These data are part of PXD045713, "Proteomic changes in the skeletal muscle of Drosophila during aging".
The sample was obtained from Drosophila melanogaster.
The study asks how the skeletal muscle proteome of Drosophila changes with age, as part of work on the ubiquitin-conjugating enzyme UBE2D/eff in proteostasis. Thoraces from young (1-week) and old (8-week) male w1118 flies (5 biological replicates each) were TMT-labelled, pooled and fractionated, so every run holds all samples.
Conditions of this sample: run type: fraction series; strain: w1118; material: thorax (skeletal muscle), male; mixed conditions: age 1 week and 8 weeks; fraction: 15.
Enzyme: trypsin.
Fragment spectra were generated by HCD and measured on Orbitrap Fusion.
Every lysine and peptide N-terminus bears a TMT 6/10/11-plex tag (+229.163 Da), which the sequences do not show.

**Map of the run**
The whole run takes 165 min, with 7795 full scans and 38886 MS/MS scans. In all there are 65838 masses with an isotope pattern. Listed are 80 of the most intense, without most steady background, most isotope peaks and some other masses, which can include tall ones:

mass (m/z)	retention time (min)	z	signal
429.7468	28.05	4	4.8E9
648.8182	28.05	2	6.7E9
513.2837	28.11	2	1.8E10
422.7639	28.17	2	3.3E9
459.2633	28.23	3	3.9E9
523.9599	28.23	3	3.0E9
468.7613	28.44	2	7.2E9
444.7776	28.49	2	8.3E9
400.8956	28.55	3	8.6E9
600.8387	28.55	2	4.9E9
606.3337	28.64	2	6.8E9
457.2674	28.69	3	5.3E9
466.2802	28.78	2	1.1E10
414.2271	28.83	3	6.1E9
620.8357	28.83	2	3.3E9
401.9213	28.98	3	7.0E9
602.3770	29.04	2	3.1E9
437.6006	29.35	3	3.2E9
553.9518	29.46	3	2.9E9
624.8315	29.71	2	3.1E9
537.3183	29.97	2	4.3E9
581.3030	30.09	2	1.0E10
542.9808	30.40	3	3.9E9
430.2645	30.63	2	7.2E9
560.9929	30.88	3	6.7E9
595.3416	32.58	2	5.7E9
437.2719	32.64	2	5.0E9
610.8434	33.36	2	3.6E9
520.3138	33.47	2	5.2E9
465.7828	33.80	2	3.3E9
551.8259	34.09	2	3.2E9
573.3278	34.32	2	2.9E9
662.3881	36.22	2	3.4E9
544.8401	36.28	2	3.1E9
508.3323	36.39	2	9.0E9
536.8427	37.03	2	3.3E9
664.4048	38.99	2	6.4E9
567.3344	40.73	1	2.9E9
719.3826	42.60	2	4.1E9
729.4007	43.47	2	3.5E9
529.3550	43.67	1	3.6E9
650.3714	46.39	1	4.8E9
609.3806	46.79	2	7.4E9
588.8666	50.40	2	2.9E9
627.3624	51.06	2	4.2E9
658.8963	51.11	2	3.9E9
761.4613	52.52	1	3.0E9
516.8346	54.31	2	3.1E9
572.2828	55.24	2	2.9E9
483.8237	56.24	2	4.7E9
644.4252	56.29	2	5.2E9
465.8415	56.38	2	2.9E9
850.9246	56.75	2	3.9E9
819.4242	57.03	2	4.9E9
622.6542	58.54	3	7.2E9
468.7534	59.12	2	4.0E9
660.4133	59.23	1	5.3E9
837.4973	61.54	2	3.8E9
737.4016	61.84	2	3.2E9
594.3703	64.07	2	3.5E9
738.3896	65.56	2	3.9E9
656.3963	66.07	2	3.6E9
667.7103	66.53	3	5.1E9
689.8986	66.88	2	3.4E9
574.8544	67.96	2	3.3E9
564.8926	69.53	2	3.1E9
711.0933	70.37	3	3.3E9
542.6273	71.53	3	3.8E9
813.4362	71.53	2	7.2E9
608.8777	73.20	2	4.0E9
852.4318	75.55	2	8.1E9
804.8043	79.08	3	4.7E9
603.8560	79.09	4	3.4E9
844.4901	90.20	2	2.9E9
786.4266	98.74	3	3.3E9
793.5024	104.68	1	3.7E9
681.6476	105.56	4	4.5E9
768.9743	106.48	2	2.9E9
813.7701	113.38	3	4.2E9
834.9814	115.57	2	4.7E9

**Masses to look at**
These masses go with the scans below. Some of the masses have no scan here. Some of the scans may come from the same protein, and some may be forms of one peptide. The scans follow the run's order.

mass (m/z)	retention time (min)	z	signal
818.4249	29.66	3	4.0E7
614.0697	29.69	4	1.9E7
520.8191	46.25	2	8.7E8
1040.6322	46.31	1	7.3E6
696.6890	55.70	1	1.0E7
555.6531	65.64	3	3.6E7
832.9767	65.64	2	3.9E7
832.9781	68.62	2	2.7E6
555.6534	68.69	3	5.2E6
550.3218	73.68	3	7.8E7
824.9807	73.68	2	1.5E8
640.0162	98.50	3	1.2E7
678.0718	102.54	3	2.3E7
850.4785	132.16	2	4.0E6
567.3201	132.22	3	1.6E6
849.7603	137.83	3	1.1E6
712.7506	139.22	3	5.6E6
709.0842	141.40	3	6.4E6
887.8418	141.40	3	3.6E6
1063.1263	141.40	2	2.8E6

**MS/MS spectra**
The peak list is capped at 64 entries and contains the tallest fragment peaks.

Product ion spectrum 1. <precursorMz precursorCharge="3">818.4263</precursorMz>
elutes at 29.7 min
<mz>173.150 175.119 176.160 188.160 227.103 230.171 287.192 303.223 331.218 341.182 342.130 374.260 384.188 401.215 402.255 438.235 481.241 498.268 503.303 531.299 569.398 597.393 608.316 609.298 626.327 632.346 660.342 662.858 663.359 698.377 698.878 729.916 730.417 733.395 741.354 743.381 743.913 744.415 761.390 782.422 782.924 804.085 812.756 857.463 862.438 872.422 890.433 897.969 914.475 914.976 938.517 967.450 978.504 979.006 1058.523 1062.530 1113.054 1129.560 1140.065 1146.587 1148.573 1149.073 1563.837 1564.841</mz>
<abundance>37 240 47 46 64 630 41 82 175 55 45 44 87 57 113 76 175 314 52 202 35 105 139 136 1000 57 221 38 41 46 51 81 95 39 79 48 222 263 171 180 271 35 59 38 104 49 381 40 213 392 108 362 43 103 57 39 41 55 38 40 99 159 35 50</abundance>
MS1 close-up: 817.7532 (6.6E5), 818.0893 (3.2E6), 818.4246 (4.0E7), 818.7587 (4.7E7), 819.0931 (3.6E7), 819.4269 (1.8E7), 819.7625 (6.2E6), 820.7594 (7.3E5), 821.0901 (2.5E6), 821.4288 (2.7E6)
Peptide matches:
- TAEETEPAAKPEDQPPER, near certain
Protein: GM15464p (CG30122-RB, C7LAA5)
Assigned peaks: y1+ = 175.119 | int(EP) = 227.103 | whole tag = 230.171 | a1+ = 303.223 | b1+ = 331.218 | int(PED) = 342.130 | a2+ = 374.260 | y3-NH3+ = 384.188 | y3+ = 401.215 | b2+ = 402.255 | y4-NH3+ = 481.241 | y4+ = 498.268 | a3+ = 503.303 | b3+ = 531.299 | int(PAAK) = 597.393 | y5-H2O+ = 608.316 | y5-NH3+ = 609.298 | y5+ = 626.327 | a4+ = 632.346 | b4+ = 660.342 | y9++ = 662.858 | y9++ M+1 = 663.359 | y10++ = 698.377 | y10++ M+1 = 698.878 | a5+ = 733.395 | y6+ = 741.354 | b5-H2O+ = 743.381 | b10++ = 743.913 | b10++ M+1 = 744.415 | b5+ = 761.390 | y12++ = 782.422 | y12++ M+1 = 782.924 | precursor-NH3+++ = 812.756 | a6+ = 862.438 | b6-H2O+ = 872.422 | b6+ = 890.433 | b13++ = 914.475 | b13++ M+1 = 914.976 | y8+ = 967.450 | b14++ = 978.504 | b8+ = 1058.523 | b9+ = 1129.560 | y12+ = 1563.837 | y12+ M+1 = 1564.841

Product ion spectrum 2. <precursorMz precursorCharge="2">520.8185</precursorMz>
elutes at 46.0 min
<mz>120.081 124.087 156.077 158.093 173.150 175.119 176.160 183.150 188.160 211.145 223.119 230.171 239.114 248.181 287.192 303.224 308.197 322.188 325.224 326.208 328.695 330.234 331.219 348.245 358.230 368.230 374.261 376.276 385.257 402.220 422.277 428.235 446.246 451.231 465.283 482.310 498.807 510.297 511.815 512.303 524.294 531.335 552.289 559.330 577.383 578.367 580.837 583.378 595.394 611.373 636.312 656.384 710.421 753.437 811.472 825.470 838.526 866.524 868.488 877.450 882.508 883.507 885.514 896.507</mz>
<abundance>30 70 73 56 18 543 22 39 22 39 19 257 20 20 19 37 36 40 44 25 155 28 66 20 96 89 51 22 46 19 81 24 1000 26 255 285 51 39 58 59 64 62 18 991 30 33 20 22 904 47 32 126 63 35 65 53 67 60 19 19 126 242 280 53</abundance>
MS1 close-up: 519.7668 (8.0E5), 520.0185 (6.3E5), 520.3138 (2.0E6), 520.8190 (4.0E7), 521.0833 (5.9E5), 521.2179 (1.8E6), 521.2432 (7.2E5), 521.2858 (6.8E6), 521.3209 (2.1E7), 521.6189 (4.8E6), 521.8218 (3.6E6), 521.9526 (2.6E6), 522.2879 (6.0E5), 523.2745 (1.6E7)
Peptide matches:
- TDLPPIR, near certain
Protein: NADH dehydrogenase [ubiquinone] 1 alpha subcomplex subunit 12 (ND-B17.2, Q9VQD7)
Assigned peaks: y1-NH3+ = 158.093 | y1+ = 175.119 | int(LP-CO) = 183.150 | int(LP) = 211.145 | whole tag = 230.171 | a1+ = 303.224 | int(LPP) = 308.197 | b1+ = 331.219 | y3-NH3+ = 368.230 | y3+ = 385.257 | b2-H2O+ = 428.235 | b2+ = 446.246 | y4-NH3+ = 465.283 | y4+ = 482.310 | precursor-H2O++ = 511.815 | precursor-NH3++ = 512.303 | a3+ = 531.335 | b3+ = 559.330 | y5-NH3+ = 578.367 | y5+ = 595.394 | b4+ = 656.384 | y6+ = 710.421 | b5+ = 753.437 | a6+ = 838.526 | b6+ = 866.524

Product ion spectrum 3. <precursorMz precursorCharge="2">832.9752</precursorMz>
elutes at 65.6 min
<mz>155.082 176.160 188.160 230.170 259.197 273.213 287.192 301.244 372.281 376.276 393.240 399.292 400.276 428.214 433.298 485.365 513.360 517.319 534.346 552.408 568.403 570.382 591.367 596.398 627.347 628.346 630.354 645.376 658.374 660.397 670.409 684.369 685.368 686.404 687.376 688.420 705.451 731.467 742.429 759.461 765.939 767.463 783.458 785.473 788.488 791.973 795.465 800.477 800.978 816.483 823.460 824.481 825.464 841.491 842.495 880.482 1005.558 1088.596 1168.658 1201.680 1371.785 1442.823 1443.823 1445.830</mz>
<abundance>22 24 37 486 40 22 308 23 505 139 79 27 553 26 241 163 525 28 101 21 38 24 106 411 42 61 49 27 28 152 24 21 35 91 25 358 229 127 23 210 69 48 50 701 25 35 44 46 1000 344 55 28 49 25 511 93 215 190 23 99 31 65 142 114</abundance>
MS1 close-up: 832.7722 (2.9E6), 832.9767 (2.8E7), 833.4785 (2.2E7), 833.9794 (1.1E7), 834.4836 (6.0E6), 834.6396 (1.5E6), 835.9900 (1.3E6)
Peptide matches:
- GILM[Oxidation]YGPPGTGK, near certain
Protein: Transitional endoplasmic reticulum ATPase TER94 (TER94, Q7KN62)
Assigned peaks: int(GP) = 155.082 | whole tag = 230.170 | a1+ = 259.197 | b1+ = 287.192 | a2+ = 372.281 | y1+ = 376.276 | y6++ = 393.240 | b2+ = 400.276 | y2+ = 433.298 | a3+ = 485.365 | b3+ = 513.360 | y3-NH3+ = 517.319 | y3+ = 534.346 | y4+ = 591.367 | b4-CH4SO+ = 596.398 | b4+ = 660.397 | y5-H2O+ = 670.409 | y5+ = 688.420 | b5-CH4SO+ = 759.461 | y6-H2O+ = 767.463 | y6+ = 785.473 | a5+ = 795.465 | precursor-CH4SO++ = 800.978 | b6-CH4SO+ = 816.483 | b5+ = 823.460 | y7-H2O+ = 824.481 | y7-NH3+ = 825.464 | y7+ = 842.495 | b6+ = 880.482 | y8+ = 1005.558 | y9-CH4SO+ = 1088.596 | b10-CH4SO+ = 1168.658 | y10-CH4SO+ = 1201.680

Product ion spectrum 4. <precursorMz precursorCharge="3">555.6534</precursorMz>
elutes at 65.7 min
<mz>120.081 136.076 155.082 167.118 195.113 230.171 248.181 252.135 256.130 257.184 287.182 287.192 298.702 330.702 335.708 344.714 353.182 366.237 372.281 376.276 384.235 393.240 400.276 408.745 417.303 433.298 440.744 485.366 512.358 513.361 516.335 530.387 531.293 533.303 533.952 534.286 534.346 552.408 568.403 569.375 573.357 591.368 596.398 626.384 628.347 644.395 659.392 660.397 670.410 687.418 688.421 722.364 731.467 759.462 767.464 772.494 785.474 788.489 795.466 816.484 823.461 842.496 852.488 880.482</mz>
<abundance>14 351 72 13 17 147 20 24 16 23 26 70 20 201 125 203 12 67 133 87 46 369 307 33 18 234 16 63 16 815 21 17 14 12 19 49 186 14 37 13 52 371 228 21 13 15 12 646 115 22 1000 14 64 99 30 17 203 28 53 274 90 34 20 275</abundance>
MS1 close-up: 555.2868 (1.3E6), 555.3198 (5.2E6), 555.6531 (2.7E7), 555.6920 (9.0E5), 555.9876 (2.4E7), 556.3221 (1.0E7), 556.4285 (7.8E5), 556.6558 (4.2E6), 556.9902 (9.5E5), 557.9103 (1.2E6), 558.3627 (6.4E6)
Same neutral mass as scan 3, in a different charge state and at about the same time. Recurring here: that scan's y1+, y2+, y3+, y4+, y5+, y6+, y6++ and y7+.
Peptide matches:
- GILM[Oxidation]YGPPGTGK, near certain
Protein: Transitional endoplasmic reticulum ATPase TER94 (TER94, Q7KN62)
Assigned peaks: Y immonium = 136.076 | int(GP) = 155.082 | int(PP-CO) = 167.118 | int(PP) = 195.113 | whole tag = 230.171 | int(GPP) = 252.135 | int(PGT) = 256.130 | y4-H2O++ = 287.182 | b1+ = 287.192 | y5-H2O++ = 335.708 | y5++ = 344.714 | int(PPGT) = 353.182 | a2+ = 372.281 | y1+ = 376.276 | y6-H2O++ = 384.235 | y6++ = 393.240 | b2+ = 400.276 | y2+ = 433.298 | a3+ = 485.366 | b3+ = 513.361 | y3-H2O+ = 516.335 | y3+ = 534.346 | y4-H2O+ = 573.357 | y4+ = 591.368 | b4-CH4SO+ = 596.398 | b4+ = 660.397 | y5-H2O+ = 670.410 | y5+ = 688.421 | b5-CH4SO+ = 759.462 | y6-H2O+ = 767.464 | y6+ = 785.474 | a5+ = 795.466 | b6-CH4SO+ = 816.484 | b5+ = 823.461 | y7+ = 842.496 | a6+ = 852.488 | b6+ = 880.482

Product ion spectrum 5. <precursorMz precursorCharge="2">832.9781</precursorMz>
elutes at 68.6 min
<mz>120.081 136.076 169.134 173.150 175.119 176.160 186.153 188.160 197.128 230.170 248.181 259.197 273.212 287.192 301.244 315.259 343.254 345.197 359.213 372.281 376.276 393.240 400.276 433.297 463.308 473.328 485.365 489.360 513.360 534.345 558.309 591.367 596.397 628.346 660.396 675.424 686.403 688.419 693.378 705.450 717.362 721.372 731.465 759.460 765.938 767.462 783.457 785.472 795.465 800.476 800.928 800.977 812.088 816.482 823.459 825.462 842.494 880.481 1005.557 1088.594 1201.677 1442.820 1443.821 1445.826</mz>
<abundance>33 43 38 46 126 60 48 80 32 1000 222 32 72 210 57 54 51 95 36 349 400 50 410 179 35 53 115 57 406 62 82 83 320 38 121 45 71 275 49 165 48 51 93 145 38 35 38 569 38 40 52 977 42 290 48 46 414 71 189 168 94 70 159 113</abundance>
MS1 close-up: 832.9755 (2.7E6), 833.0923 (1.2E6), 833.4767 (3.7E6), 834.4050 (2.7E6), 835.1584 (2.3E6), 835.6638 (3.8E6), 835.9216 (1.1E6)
The same neutral mass as scan 4, in a different charge state, but 3 min later. Recurring here: scan 4's y1+, y2+, y3+, y4+, y5+, y6+, y6++ and y7+.
Peptide matches:
- GILM[Oxidation]YGPPGTGK, near certain
Protein: Transitional endoplasmic reticulum ATPase TER94 (TER94, Q7KN62)
Assigned peaks: Y immonium = 136.076 | whole tag = 230.170 | a1+ = 259.197 | b1+ = 287.192 | a2+ = 372.281 | y1+ = 376.276 | y6++ = 393.240 | b2+ = 400.276 | y2+ = 433.297 | a3+ = 485.365 | b3+ = 513.360 | y3+ = 534.345 | y4+ = 591.367 | b4-CH4SO+ = 596.397 | b4+ = 660.396 | y5+ = 688.419 | b5-CH4SO+ = 759.460 | y6-H2O+ = 767.462 | y6+ = 785.472 | a5+ = 795.465 | precursor-CH4SO++ = 800.977 | b6-CH4SO+ = 816.482 | b5+ = 823.459 | y7-NH3+ = 825.462 | y7+ = 842.494 | b6+ = 880.481 | y8+ = 1005.557 | y9-CH4SO+ = 1088.594 | y10-CH4SO+ = 1201.677

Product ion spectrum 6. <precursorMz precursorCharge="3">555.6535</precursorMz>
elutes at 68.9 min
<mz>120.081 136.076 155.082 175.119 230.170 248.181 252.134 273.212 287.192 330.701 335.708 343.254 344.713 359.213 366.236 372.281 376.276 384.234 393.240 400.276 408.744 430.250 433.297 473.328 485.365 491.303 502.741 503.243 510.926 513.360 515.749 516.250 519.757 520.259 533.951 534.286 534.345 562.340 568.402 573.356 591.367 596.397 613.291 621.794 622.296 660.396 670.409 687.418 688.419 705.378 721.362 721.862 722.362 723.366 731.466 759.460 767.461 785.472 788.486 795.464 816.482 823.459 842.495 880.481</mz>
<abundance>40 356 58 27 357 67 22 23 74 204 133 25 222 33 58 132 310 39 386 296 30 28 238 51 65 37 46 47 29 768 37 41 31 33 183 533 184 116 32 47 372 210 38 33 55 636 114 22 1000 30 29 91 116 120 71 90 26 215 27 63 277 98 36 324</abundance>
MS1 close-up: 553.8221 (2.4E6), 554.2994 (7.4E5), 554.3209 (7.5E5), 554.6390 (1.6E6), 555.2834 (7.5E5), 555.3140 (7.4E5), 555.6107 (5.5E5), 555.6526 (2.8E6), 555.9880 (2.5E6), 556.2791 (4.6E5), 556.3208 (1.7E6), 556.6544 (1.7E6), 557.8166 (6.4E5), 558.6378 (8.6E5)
Same precursor as scan 4, but 3 min later. Shared peaks include that scan's y2+, y3+, y4+, y5+, y5++, y6+, y6++ and y7+.
Peptide matches:
- GILM[Oxidation]YGPPGTGK, near certain
Protein: Transitional endoplasmic reticulum ATPase TER94 (TER94, Q7KN62)
Assigned peaks: Y immonium = 136.076 | int(GP) = 155.082 | whole tag = 230.170 | int(GPP) = 252.134 | b1+ = 287.192 | y5-H2O++ = 335.708 | y5++ = 344.713 | a2+ = 372.281 | y1+ = 376.276 | y6-H2O++ = 384.234 | y6++ = 393.240 | b2+ = 400.276 | y2+ = 433.297 | a3+ = 485.365 | b3+ = 513.360 | y3+ = 534.345 | y4-H2O+ = 573.356 | y4+ = 591.367 | b4-CH4SO+ = 596.397 | b4+ = 660.396 | y5-H2O+ = 670.409 | y5+ = 688.419 | b5-CH4SO+ = 759.460 | y6-H2O+ = 767.461 | y6+ = 785.472 | a5+ = 795.464 | b6-CH4SO+ = 816.482 | b5+ = 823.459 | y7+ = 842.495 | b6+ = 880.481

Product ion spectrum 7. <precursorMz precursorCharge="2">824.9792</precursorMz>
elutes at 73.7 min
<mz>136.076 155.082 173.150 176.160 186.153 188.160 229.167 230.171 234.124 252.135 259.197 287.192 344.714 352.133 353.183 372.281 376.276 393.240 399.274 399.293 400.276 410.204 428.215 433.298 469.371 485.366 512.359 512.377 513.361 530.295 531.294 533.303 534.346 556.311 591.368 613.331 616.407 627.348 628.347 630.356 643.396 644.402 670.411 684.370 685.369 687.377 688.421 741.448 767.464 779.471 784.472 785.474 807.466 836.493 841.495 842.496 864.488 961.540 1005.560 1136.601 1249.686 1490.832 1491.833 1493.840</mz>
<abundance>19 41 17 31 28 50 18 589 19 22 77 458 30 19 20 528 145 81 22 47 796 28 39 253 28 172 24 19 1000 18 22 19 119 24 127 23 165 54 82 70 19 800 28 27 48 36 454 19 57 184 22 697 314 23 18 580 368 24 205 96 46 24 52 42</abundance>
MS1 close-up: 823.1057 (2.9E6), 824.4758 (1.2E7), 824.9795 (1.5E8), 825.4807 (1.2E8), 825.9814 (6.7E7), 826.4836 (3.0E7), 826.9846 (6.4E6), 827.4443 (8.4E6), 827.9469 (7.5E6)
Against scan 3, this peptide measures about 15.99 Da lighter. Shared peaks include that scan's y2+, y3+, y4+, y5+, y6+, y6++, y7+ and y8+. Moved by the same mass: scan 3's b4+ to 644.402, b5+ to 807.466, b6+ to 864.488.
Peptide matches:
- GILMYGPPGTGK, near certain
Protein: Transitional endoplasmic reticulum ATPase TER94 (TER94, Q7KN62)
Assigned peaks: Y immonium = 136.076 | int(GP) = 155.082 | whole tag = 230.171 | int(GPP) = 252.135 | a1+ = 259.197 | b1+ = 287.192 | int(MYG) = 352.133 | int(PPGT) = 353.183 | a2+ = 372.281 | y1+ = 376.276 | y6++ = 393.240 | b2+ = 400.276 | int(PPGTG) = 410.204 | y2+ = 433.298 | a3+ = 485.366 | b3+ = 513.361 | y3+ = 534.346 | y4+ = 591.368 | a4+ = 616.407 | b4+ = 644.402 | y5-H2O+ = 670.411 | y5+ = 688.421 | y6-H2O+ = 767.464 | a5+ = 779.471 | y6+ = 785.474 | b5+ = 807.466 | a6+ = 836.493 | y7+ = 842.496 | b6+ = 864.488 | b7+ = 961.540 | y8+ = 1005.560 | y9+ = 1136.601 | y10+ = 1249.686

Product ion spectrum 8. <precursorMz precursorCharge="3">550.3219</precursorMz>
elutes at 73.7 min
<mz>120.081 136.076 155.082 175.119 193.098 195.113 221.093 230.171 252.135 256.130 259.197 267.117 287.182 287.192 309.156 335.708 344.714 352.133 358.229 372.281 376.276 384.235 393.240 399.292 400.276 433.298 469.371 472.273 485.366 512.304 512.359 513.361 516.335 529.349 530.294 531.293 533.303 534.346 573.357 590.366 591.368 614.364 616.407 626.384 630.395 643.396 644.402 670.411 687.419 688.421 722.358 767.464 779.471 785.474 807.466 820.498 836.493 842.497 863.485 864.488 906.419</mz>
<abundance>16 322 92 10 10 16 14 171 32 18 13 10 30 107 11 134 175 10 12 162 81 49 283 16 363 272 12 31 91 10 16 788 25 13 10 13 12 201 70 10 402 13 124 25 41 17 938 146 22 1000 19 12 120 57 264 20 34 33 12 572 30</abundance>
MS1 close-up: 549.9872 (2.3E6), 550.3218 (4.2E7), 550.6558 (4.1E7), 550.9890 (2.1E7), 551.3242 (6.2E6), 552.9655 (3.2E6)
Same neutral mass as scan 7, at another charge and at about the same time. Recurring here: scan 7's y1+, y2+, y3+, y4+, y5+, y6+, y6++ and y7+.
Peptide matches:
- GILMYGPPGTGK, near certain
Protein: Transitional endoplasmic reticulum ATPase TER94 (TER94, Q7KN62)
Assigned peaks: Y immonium = 136.076 | int(GP) = 155.082 | int(YG-CO) = 193.098 | int(PP) = 195.113 | int(YG) = 221.093 | whole tag = 230.171 | int(GPP) = 252.135 | int(PGT) = 256.130 | a1+ = 259.197 | y4-H2O++ = 287.182 | b1+ = 287.192 | int(GPPG) = 309.156 | y5-H2O++ = 335.708 | y5++ = 344.714 | int(MYG) = 352.133 | a2+ = 372.281 | y1+ = 376.276 | y6-H2O++ = 384.235 | y6++ = 393.240 | b2+ = 400.276 | y2+ = 433.298 | a3+ = 485.366 | b3+ = 513.361 | y3-H2O+ = 516.335 | y3+ = 534.346 | y4-H2O+ = 573.357 | y4+ = 591.368 | a4+ = 616.407 | b4+ = 644.402 | y5-H2O+ = 670.411 | y5+ = 688.421 | y6-H2O+ = 767.464 | a5+ = 779.471 | y6+ = 785.474 | b5+ = 807.466 | a6+ = 836.493 | y7+ = 842.497 | b6+ = 864.488

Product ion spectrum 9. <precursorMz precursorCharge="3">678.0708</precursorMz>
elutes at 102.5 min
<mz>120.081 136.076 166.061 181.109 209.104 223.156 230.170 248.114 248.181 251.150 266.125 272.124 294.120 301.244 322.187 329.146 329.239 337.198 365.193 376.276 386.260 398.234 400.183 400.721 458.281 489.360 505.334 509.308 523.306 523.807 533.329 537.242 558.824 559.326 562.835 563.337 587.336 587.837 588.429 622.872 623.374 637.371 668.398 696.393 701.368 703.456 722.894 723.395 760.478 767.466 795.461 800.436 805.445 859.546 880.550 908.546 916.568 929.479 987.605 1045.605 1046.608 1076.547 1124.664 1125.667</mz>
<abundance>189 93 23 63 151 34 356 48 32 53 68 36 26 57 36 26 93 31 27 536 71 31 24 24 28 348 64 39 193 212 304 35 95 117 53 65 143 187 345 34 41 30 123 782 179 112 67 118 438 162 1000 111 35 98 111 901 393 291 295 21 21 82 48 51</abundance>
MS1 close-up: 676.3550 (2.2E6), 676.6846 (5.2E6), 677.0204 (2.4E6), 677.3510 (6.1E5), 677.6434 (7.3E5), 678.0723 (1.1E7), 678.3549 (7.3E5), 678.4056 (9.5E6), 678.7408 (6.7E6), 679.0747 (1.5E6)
Peptide matches:
- VGFYVLHAGVGDVIK, near certain
Protein: IA-2 protein tyrosine phosphatase, isoform C (IA-2, Q9VPV8)
Assigned peaks: F immonium = 120.081 | Y immonium = 136.076 | int(HA-CO) = 181.109 | int(HA) = 209.104 | int(LH-CO) = 223.156 | whole tag = 230.170 | int(LH) = 251.150 | int(HAG) = 266.125 | int(VGD) = 272.124 | a1+ = 301.244 | int(LHA) = 322.187 | int(GVGD) = 329.146 | b1+ = 329.239 | int(HAGV) = 365.193 | y1+ = 376.276 | b2+ = 386.260 | y2+ = 489.360 | a3+ = 505.334 | b7++ = 523.306 | b7++ M+1 = 523.807 | b3+ = 533.329 | b8++ = 558.824 | b8++ M+1 = 559.326 | y9++ = 562.835 | y9++ M+1 = 563.337 | b9++ = 587.336 | b9++ M+1 = 587.837 | y3+ = 588.429 | a4+ = 668.398 | b4+ = 696.393 | y4+ = 703.456 | b12++ = 722.894 | b12++ M+1 = 723.395 | y5+ = 760.478 | a5+ = 767.466 | b5+ = 795.461 | y6+ = 859.546 | a6+ = 880.550 | b6+ = 908.546 | y7+ = 916.568 | y8+ = 987.605 | b7+ = 1045.605 | b7+ M+1 = 1046.608 | y9+ = 1124.664 | y9+ M+1 = 1125.667

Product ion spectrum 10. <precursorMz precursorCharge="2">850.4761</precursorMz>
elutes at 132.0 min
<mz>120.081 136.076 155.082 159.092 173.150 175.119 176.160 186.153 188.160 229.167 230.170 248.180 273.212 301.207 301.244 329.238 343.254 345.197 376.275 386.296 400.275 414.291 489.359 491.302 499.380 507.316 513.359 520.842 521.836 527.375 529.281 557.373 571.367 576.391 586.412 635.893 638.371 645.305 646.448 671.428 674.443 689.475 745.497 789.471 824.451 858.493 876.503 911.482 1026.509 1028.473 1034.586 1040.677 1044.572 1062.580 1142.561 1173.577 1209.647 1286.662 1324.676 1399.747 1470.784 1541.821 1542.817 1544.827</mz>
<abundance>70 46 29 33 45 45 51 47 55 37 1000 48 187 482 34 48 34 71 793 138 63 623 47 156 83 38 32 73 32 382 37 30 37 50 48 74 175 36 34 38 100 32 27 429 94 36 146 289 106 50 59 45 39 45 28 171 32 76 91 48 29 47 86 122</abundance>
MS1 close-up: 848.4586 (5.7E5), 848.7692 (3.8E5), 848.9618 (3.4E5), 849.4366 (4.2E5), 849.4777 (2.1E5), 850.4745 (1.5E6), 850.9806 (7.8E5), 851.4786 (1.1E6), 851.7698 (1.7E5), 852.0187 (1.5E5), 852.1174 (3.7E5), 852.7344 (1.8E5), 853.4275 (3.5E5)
Peptide matches:
- ALIFDSWFDK, near certain
Protein: Translation factor waclaw, mitochondrial (waw, Q9VRH6)
Assigned peaks: F immonium = 120.081 | W immonium = 159.092 | whole tag = 230.170 | a1+ = 273.212 | b1+ = 301.207 | y1+ = 376.275 | a2+ = 386.296 | b2+ = 414.291 | y2+ = 491.302 | a3+ = 499.380 | b3+ = 527.375 | y3+ = 638.371 | a4+ = 646.448 | b4+ = 674.443 | b5+ = 789.471 | y4+ = 824.451 | b6-H2O+ = 858.493 | b6+ = 876.503 | y5+ = 911.482 | y6+ = 1026.509 | a7+ = 1034.586 | b7-H2O+ = 1044.572 | b7+ = 1062.580 | y7+ = 1173.577 | b8+ = 1209.647 | y8+ = 1286.662 | b9+ = 1324.676 | y9+ = 1399.747

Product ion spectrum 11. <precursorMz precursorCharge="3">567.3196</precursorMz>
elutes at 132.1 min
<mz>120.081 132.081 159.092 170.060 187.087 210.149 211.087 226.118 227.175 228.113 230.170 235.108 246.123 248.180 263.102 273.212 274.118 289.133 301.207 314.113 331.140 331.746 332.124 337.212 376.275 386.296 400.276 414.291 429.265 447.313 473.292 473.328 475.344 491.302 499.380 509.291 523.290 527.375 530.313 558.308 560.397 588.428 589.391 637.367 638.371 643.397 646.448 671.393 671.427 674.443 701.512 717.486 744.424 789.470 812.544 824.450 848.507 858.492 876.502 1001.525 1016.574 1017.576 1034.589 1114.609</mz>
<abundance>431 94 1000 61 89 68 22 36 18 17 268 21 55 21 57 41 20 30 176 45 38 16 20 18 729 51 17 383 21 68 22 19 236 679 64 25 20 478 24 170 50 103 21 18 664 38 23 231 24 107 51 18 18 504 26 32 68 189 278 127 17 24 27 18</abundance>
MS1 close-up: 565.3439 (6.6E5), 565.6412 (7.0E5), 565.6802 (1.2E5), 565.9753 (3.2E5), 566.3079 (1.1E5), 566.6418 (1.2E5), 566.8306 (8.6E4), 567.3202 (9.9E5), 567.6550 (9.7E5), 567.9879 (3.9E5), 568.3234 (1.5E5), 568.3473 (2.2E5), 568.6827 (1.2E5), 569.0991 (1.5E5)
The same neutral mass as scan 10, in a different charge state and at about the same time. Shared peaks include scan 10's b3+, b4+, b5+, b6+, y1+, y2+, y3+ and y4+.
Peptide matches:
- ALIFDSWFDK, near certain
Protein: Translation factor waclaw, mitochondrial (waw, Q9VRH6)
Assigned peaks: F immonium = 120.081 | W immonium = 159.092 | int(LI) = 227.175 | whole tag = 230.170 | int(FD-CO) = 235.108 | int(SW-CO) = 246.123 | int(FD) = 263.102 | a1+ = 273.212 | int(SW) = 274.118 | b1+ = 301.207 | y1+ = 376.275 | a2+ = 386.296 | b2+ = 414.291 | y2-H2O+ = 473.292 | y2+ = 491.302 | a3+ = 499.380 | b3+ = 527.375 | y3+ = 638.371 | a4+ = 646.448 | b4+ = 674.443 | b5+ = 789.470 | y4+ = 824.450 | a6+ = 848.507 | b6-H2O+ = 858.492 | b6+ = 876.502

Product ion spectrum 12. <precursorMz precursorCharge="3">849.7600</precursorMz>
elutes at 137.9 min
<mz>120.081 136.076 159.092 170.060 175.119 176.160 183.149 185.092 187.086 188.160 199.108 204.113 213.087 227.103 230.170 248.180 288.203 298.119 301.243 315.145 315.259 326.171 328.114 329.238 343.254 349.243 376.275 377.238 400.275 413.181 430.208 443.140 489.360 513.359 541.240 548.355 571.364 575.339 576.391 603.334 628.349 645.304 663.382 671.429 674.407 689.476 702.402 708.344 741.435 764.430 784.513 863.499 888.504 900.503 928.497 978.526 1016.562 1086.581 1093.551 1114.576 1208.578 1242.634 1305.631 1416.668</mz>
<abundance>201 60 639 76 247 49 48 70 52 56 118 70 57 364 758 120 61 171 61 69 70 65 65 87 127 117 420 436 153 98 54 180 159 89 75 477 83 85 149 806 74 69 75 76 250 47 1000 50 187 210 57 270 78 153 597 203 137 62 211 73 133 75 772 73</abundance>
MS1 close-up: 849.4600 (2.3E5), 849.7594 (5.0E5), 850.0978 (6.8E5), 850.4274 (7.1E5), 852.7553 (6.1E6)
Peptide matches:
- FPEVPEWQPDDDVTDFILR, near certain
Protein: DNA-directed RNA polymerase I subunit RPA2 (Polr1B, P20028)
Assigned peaks: F immonium = 120.081 | W immonium = 159.092 | y1+ = 175.119 | int(PD-CO) = 185.092 | int(PE-CO) = 199.108 | int(PD) = 213.087 | int(PE) = 227.103 | whole tag = 230.170 | y2+ = 288.203 | int(WQ) = 315.145 | int(PEV) = 326.171 | int(PDD) = 328.114 | a1+ = 349.243 | b1+ = 377.238 | int(PEW) = 413.181 | int(PDDD) = 443.140 | int(PEWQ) = 541.240 | y4+ = 548.355 | a3+ = 575.339 | b3+ = 603.334 | y5+ = 663.382 | a4+ = 674.407 | b4+ = 702.402 | y12-H2O++ = 708.344 | y6+ = 764.430 | y7+ = 863.499 | a6+ = 900.503 | b6+ = 928.497 | y8+ = 978.526 | a7+ = 1086.581 | y9+ = 1093.551 | b7+ = 1114.576 | y10+ = 1208.578 | b8+ = 1242.634 | y11+ = 1305.631 | y12-NH3+ = 1416.668

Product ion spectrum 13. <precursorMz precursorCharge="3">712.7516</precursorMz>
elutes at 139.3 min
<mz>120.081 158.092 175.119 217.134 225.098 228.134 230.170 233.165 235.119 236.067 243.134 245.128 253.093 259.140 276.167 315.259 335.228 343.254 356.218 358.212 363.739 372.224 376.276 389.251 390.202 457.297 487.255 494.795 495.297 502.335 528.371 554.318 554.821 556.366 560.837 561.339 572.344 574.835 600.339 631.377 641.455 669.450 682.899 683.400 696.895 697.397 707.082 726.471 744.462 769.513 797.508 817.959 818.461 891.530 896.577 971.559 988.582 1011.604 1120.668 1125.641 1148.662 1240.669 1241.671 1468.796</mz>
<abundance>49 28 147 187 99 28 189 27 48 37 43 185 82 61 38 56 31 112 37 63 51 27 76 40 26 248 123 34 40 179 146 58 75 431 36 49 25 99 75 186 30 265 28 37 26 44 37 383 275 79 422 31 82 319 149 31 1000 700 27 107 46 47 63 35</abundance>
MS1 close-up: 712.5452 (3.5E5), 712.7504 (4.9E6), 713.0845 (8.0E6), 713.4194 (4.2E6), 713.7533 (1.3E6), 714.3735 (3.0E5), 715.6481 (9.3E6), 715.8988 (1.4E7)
Peptide matches:
- LNVLGAVDHPFIELLTR, near certain
Protein: RH22417p (Dmel\CG11158, Q9I7S2)
Assigned peaks: F immonium = 120.081 | y1-NH3+ = 158.092 | y1+ = 175.119 | int(PF-CO) = 217.134 | int(DH-CO) = 225.098 | int(GAV) = 228.134 | whole tag = 230.170 | int(HP) = 235.119 | int(IE) = 243.134 | int(PF) = 245.128 | int(DH) = 253.093 | y2-NH3+ = 259.140 | y2+ = 276.167 | a1+ = 315.259 | b1+ = 343.254 | int(IEL) = 356.218 | int(PFI) = 358.212 | y3-NH3+ = 372.224 | y3+ = 389.251 | int(FIE) = 390.202 | b2+ = 457.297 | int(PFIE) = 487.255 | y8++ = 494.795 | y8++ M+1 = 495.297 | y4+ = 502.335 | a3+ = 528.371 | y9-H2O++ = 554.318 | y9-H2O++ M+1 = 554.821 | b3+ = 556.366 | b9++ = 574.835 | int(PFIEL) = 600.339 | y5+ = 631.377 | a4+ = 641.455 | b4+ = 669.450 | b11++ = 696.895 | b11++ M+1 = 697.397 | precursor-NH3+++ = 707.082 | b5+ = 726.471 | y6+ = 744.462 | a6+ = 769.513 | b6+ = 797.508 | b13++ = 817.959 | y7+ = 891.530 | b7+ = 896.577 | y8-NH3+ = 971.559 | y8+ = 988.582 | b8+ = 1011.604 | a9+ = 1120.668 | y9+ = 1125.641 | b9+ = 1148.662 | y10+ = 1240.669 | y10+ M+1 = 1241.671

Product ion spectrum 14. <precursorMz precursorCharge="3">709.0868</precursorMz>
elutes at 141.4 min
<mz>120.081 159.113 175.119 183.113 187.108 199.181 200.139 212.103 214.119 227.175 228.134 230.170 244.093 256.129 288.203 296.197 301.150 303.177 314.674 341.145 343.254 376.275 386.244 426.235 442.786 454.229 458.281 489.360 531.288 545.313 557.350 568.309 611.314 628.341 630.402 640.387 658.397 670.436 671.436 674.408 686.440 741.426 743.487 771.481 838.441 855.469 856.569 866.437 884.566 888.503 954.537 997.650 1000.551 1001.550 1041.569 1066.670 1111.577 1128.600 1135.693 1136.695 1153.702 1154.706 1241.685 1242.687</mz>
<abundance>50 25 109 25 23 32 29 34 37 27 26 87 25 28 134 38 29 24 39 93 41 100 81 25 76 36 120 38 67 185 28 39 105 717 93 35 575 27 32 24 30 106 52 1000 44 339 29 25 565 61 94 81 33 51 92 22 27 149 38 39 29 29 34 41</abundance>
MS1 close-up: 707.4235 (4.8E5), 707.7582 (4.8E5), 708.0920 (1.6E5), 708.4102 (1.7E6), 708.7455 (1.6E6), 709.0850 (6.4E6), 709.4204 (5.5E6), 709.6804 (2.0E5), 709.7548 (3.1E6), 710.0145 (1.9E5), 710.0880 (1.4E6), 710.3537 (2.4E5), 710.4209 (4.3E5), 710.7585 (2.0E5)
Peptide matches:
- LDSILLLSSVNLPGGELR, near certain
Protein: Exosome complex component RRP4 (Rrp4-RA, M9THE4)
Assigned peaks: int(SV-CO) = 159.113 | y1+ = 175.119 | int(SV) = 187.108 | int(IL-CO) = 199.181 | int(NL-CO) = 200.139 | int(PGG) = 212.103 | int(VN) = 214.119 | int(IL) = 227.175 | int(NL) = 228.134 | whole tag = 230.170 | int(GGE) = 244.093 | y2+ = 288.203 | int(SVN) = 301.150 | y6++ = 314.674 | int(PGGE) = 341.145 | b1+ = 343.254 | int(PGGEL) = 454.229 | b2+ = 458.281 | y5+ = 531.288 | b3+ = 545.313 | y6-NH3+ = 611.314 | y6+ = 628.341 | a4+ = 630.402 | b4-H2O+ = 640.387 | b4+ = 658.397 | y7+ = 741.426 | a5+ = 743.487 | b5+ = 771.481 | y8-NH3+ = 838.441 | y8+ = 855.469 | a6+ = 856.569 | b6+ = 884.566 | y9+ = 954.537 | b7+ = 997.650 | y10+ = 1041.569 | b8-H2O+ = 1066.670 | y11-NH3+ = 1111.577 | y11+ = 1128.600 | b9-H2O+ = 1153.702 | b9-H2O+ M+1 = 1154.706 | y12+ = 1241.685 | y12+ M+1 = 1242.687

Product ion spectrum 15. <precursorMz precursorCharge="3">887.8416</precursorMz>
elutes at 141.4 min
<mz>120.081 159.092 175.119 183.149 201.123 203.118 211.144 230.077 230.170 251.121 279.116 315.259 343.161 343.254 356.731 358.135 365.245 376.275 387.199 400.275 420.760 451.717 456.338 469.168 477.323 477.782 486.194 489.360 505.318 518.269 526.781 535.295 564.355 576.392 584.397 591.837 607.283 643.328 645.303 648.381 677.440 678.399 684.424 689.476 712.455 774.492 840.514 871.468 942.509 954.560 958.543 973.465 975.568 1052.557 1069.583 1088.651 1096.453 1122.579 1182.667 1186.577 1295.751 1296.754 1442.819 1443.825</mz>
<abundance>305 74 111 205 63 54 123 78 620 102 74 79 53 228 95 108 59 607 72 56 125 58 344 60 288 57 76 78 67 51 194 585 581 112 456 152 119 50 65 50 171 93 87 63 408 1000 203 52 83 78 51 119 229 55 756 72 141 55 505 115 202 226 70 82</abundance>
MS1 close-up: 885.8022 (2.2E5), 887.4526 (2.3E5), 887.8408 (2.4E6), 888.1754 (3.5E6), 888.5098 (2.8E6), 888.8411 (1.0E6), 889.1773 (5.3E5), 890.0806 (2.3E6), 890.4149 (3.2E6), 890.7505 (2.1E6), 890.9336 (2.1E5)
Peptide matches:
- ILQQQNDLIFMLSNPLSTK, near certain
Protein: Trio (trio, Q7KY09)
Assigned peaks: F immonium = 120.081 | int(PL-CO) = 183.149 | int(LS) = 201.123 | int(PL) = 211.144 | int(ND) = 230.077 | whole tag = 230.170 | int(FM-CO) = 251.121 | int(FM) = 279.116 | a1+ = 315.259 | int(NDL) = 343.161 | b1+ = 343.254 | int(QND) = 358.135 | y1+ = 376.275 | b2+ = 456.338 | y2+ = 477.323 | int(QQND) = 486.194 | y3+ = 564.355 | b3+ = 584.397 | y4+ = 677.440 | b4+ = 712.455 | y5+ = 774.492 | b5+ = 840.514 | b6+ = 954.560 | y7-NH3+ = 958.543 | y7+ = 975.568 | b7-NH3+ = 1052.557 | b7+ = 1069.583 | y8+ = 1088.651 | b8+ = 1182.667 | b9+ = 1295.751 | b9+ M+1 = 1296.754 | b10+ = 1442.819 | b10+ M+1 = 1443.825

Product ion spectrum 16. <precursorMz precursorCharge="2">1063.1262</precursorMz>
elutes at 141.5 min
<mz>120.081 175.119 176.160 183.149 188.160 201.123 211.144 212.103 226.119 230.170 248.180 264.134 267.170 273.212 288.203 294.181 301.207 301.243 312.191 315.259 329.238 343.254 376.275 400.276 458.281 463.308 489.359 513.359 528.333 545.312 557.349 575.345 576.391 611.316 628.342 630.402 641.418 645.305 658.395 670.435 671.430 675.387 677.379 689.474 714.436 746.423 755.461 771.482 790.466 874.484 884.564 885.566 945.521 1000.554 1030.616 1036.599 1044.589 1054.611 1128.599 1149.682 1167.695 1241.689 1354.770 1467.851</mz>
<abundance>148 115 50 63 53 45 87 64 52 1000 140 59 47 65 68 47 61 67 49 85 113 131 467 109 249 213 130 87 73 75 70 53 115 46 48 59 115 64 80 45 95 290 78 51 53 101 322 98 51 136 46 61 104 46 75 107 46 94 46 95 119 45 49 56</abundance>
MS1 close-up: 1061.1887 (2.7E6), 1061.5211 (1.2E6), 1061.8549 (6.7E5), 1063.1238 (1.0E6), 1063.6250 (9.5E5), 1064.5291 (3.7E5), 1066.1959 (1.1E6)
The same neutral mass as scan 14, in a different charge state and at about the same time. Shared peaks include scan 14's b4+, b5+, b6+, y1+, y2+, y6+, y11+ and y12+.
Peptide matches:
- LDSILLLSSVNLPGGELR, near certain
Protein: Exosome complex component RRP4 (Rrp4-RA, M9THE4)
Assigned peaks: y1+ = 175.119 | whole tag = 230.170 | y2+ = 288.203 | a1+ = 315.259 | b1+ = 343.254 | b2+ = 458.281 | b3+ = 545.312 | y6-NH3+ = 611.316 | y6+ = 628.342 | a4+ = 630.402 | b4+ = 658.395 | b5+ = 771.482 | b6+ = 884.564 | precursor-NH3++ = 1054.611 | y11+ = 1128.599 | y12+ = 1241.689 | y13+ = 1354.770 | y14+ = 1467.851

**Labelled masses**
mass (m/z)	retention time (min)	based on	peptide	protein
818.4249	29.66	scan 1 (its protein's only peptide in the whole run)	TAEETEPAAKPEDQPPER	GM15464p (C7LAA5) (rests on one peptide)
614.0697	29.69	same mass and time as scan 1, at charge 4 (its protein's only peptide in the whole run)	TAEETEPAAKPEDQPPER	GM15464p (C7LAA5) (rests on one peptide)
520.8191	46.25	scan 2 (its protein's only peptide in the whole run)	TDLPPIR	ND-B17.2 (rests on one peptide)
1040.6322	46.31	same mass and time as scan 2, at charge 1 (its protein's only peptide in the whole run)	TDLPPIR	ND-B17.2 (rests on one peptide)
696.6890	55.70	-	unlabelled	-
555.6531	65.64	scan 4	GILM[Oxidation]YGPPGTGK	TER94
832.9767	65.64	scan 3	GILM[Oxidation]YGPPGTGK	TER94
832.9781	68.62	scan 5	GILM[Oxidation]YGPPGTGK	TER94
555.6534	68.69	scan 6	GILM[Oxidation]YGPPGTGK	TER94
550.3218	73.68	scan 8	GILMYGPPGTGK	TER94
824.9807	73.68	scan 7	GILMYGPPGTGK	TER94
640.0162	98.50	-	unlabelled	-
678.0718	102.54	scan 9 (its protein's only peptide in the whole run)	VGFYVLHAGVGDVIK	IA-2 (rests on one peptide)
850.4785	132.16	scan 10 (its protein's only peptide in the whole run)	ALIFDSWFDK	waw (rests on one peptide)
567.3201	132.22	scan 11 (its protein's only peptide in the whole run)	ALIFDSWFDK	waw (rests on one peptide)
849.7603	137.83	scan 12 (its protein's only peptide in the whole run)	FPEVPEWQPDDDVTDFILR	Polr1B (rests on one peptide)
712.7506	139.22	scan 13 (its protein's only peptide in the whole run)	LNVLGAVDHPFIELLTR	RH22417p (Q9I7S2) (rests on one peptide)
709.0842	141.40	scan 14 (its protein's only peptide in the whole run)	LDSILLLSSVNLPGGELR	Rrp4-RA (rests on one peptide)
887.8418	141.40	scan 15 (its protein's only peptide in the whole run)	ILQQQNDLIFMLSNPLSTK	trio (rests on one peptide)
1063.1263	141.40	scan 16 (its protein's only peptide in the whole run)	LDSILLLSSVNLPGGELR	Rrp4-RA (rests on one peptide)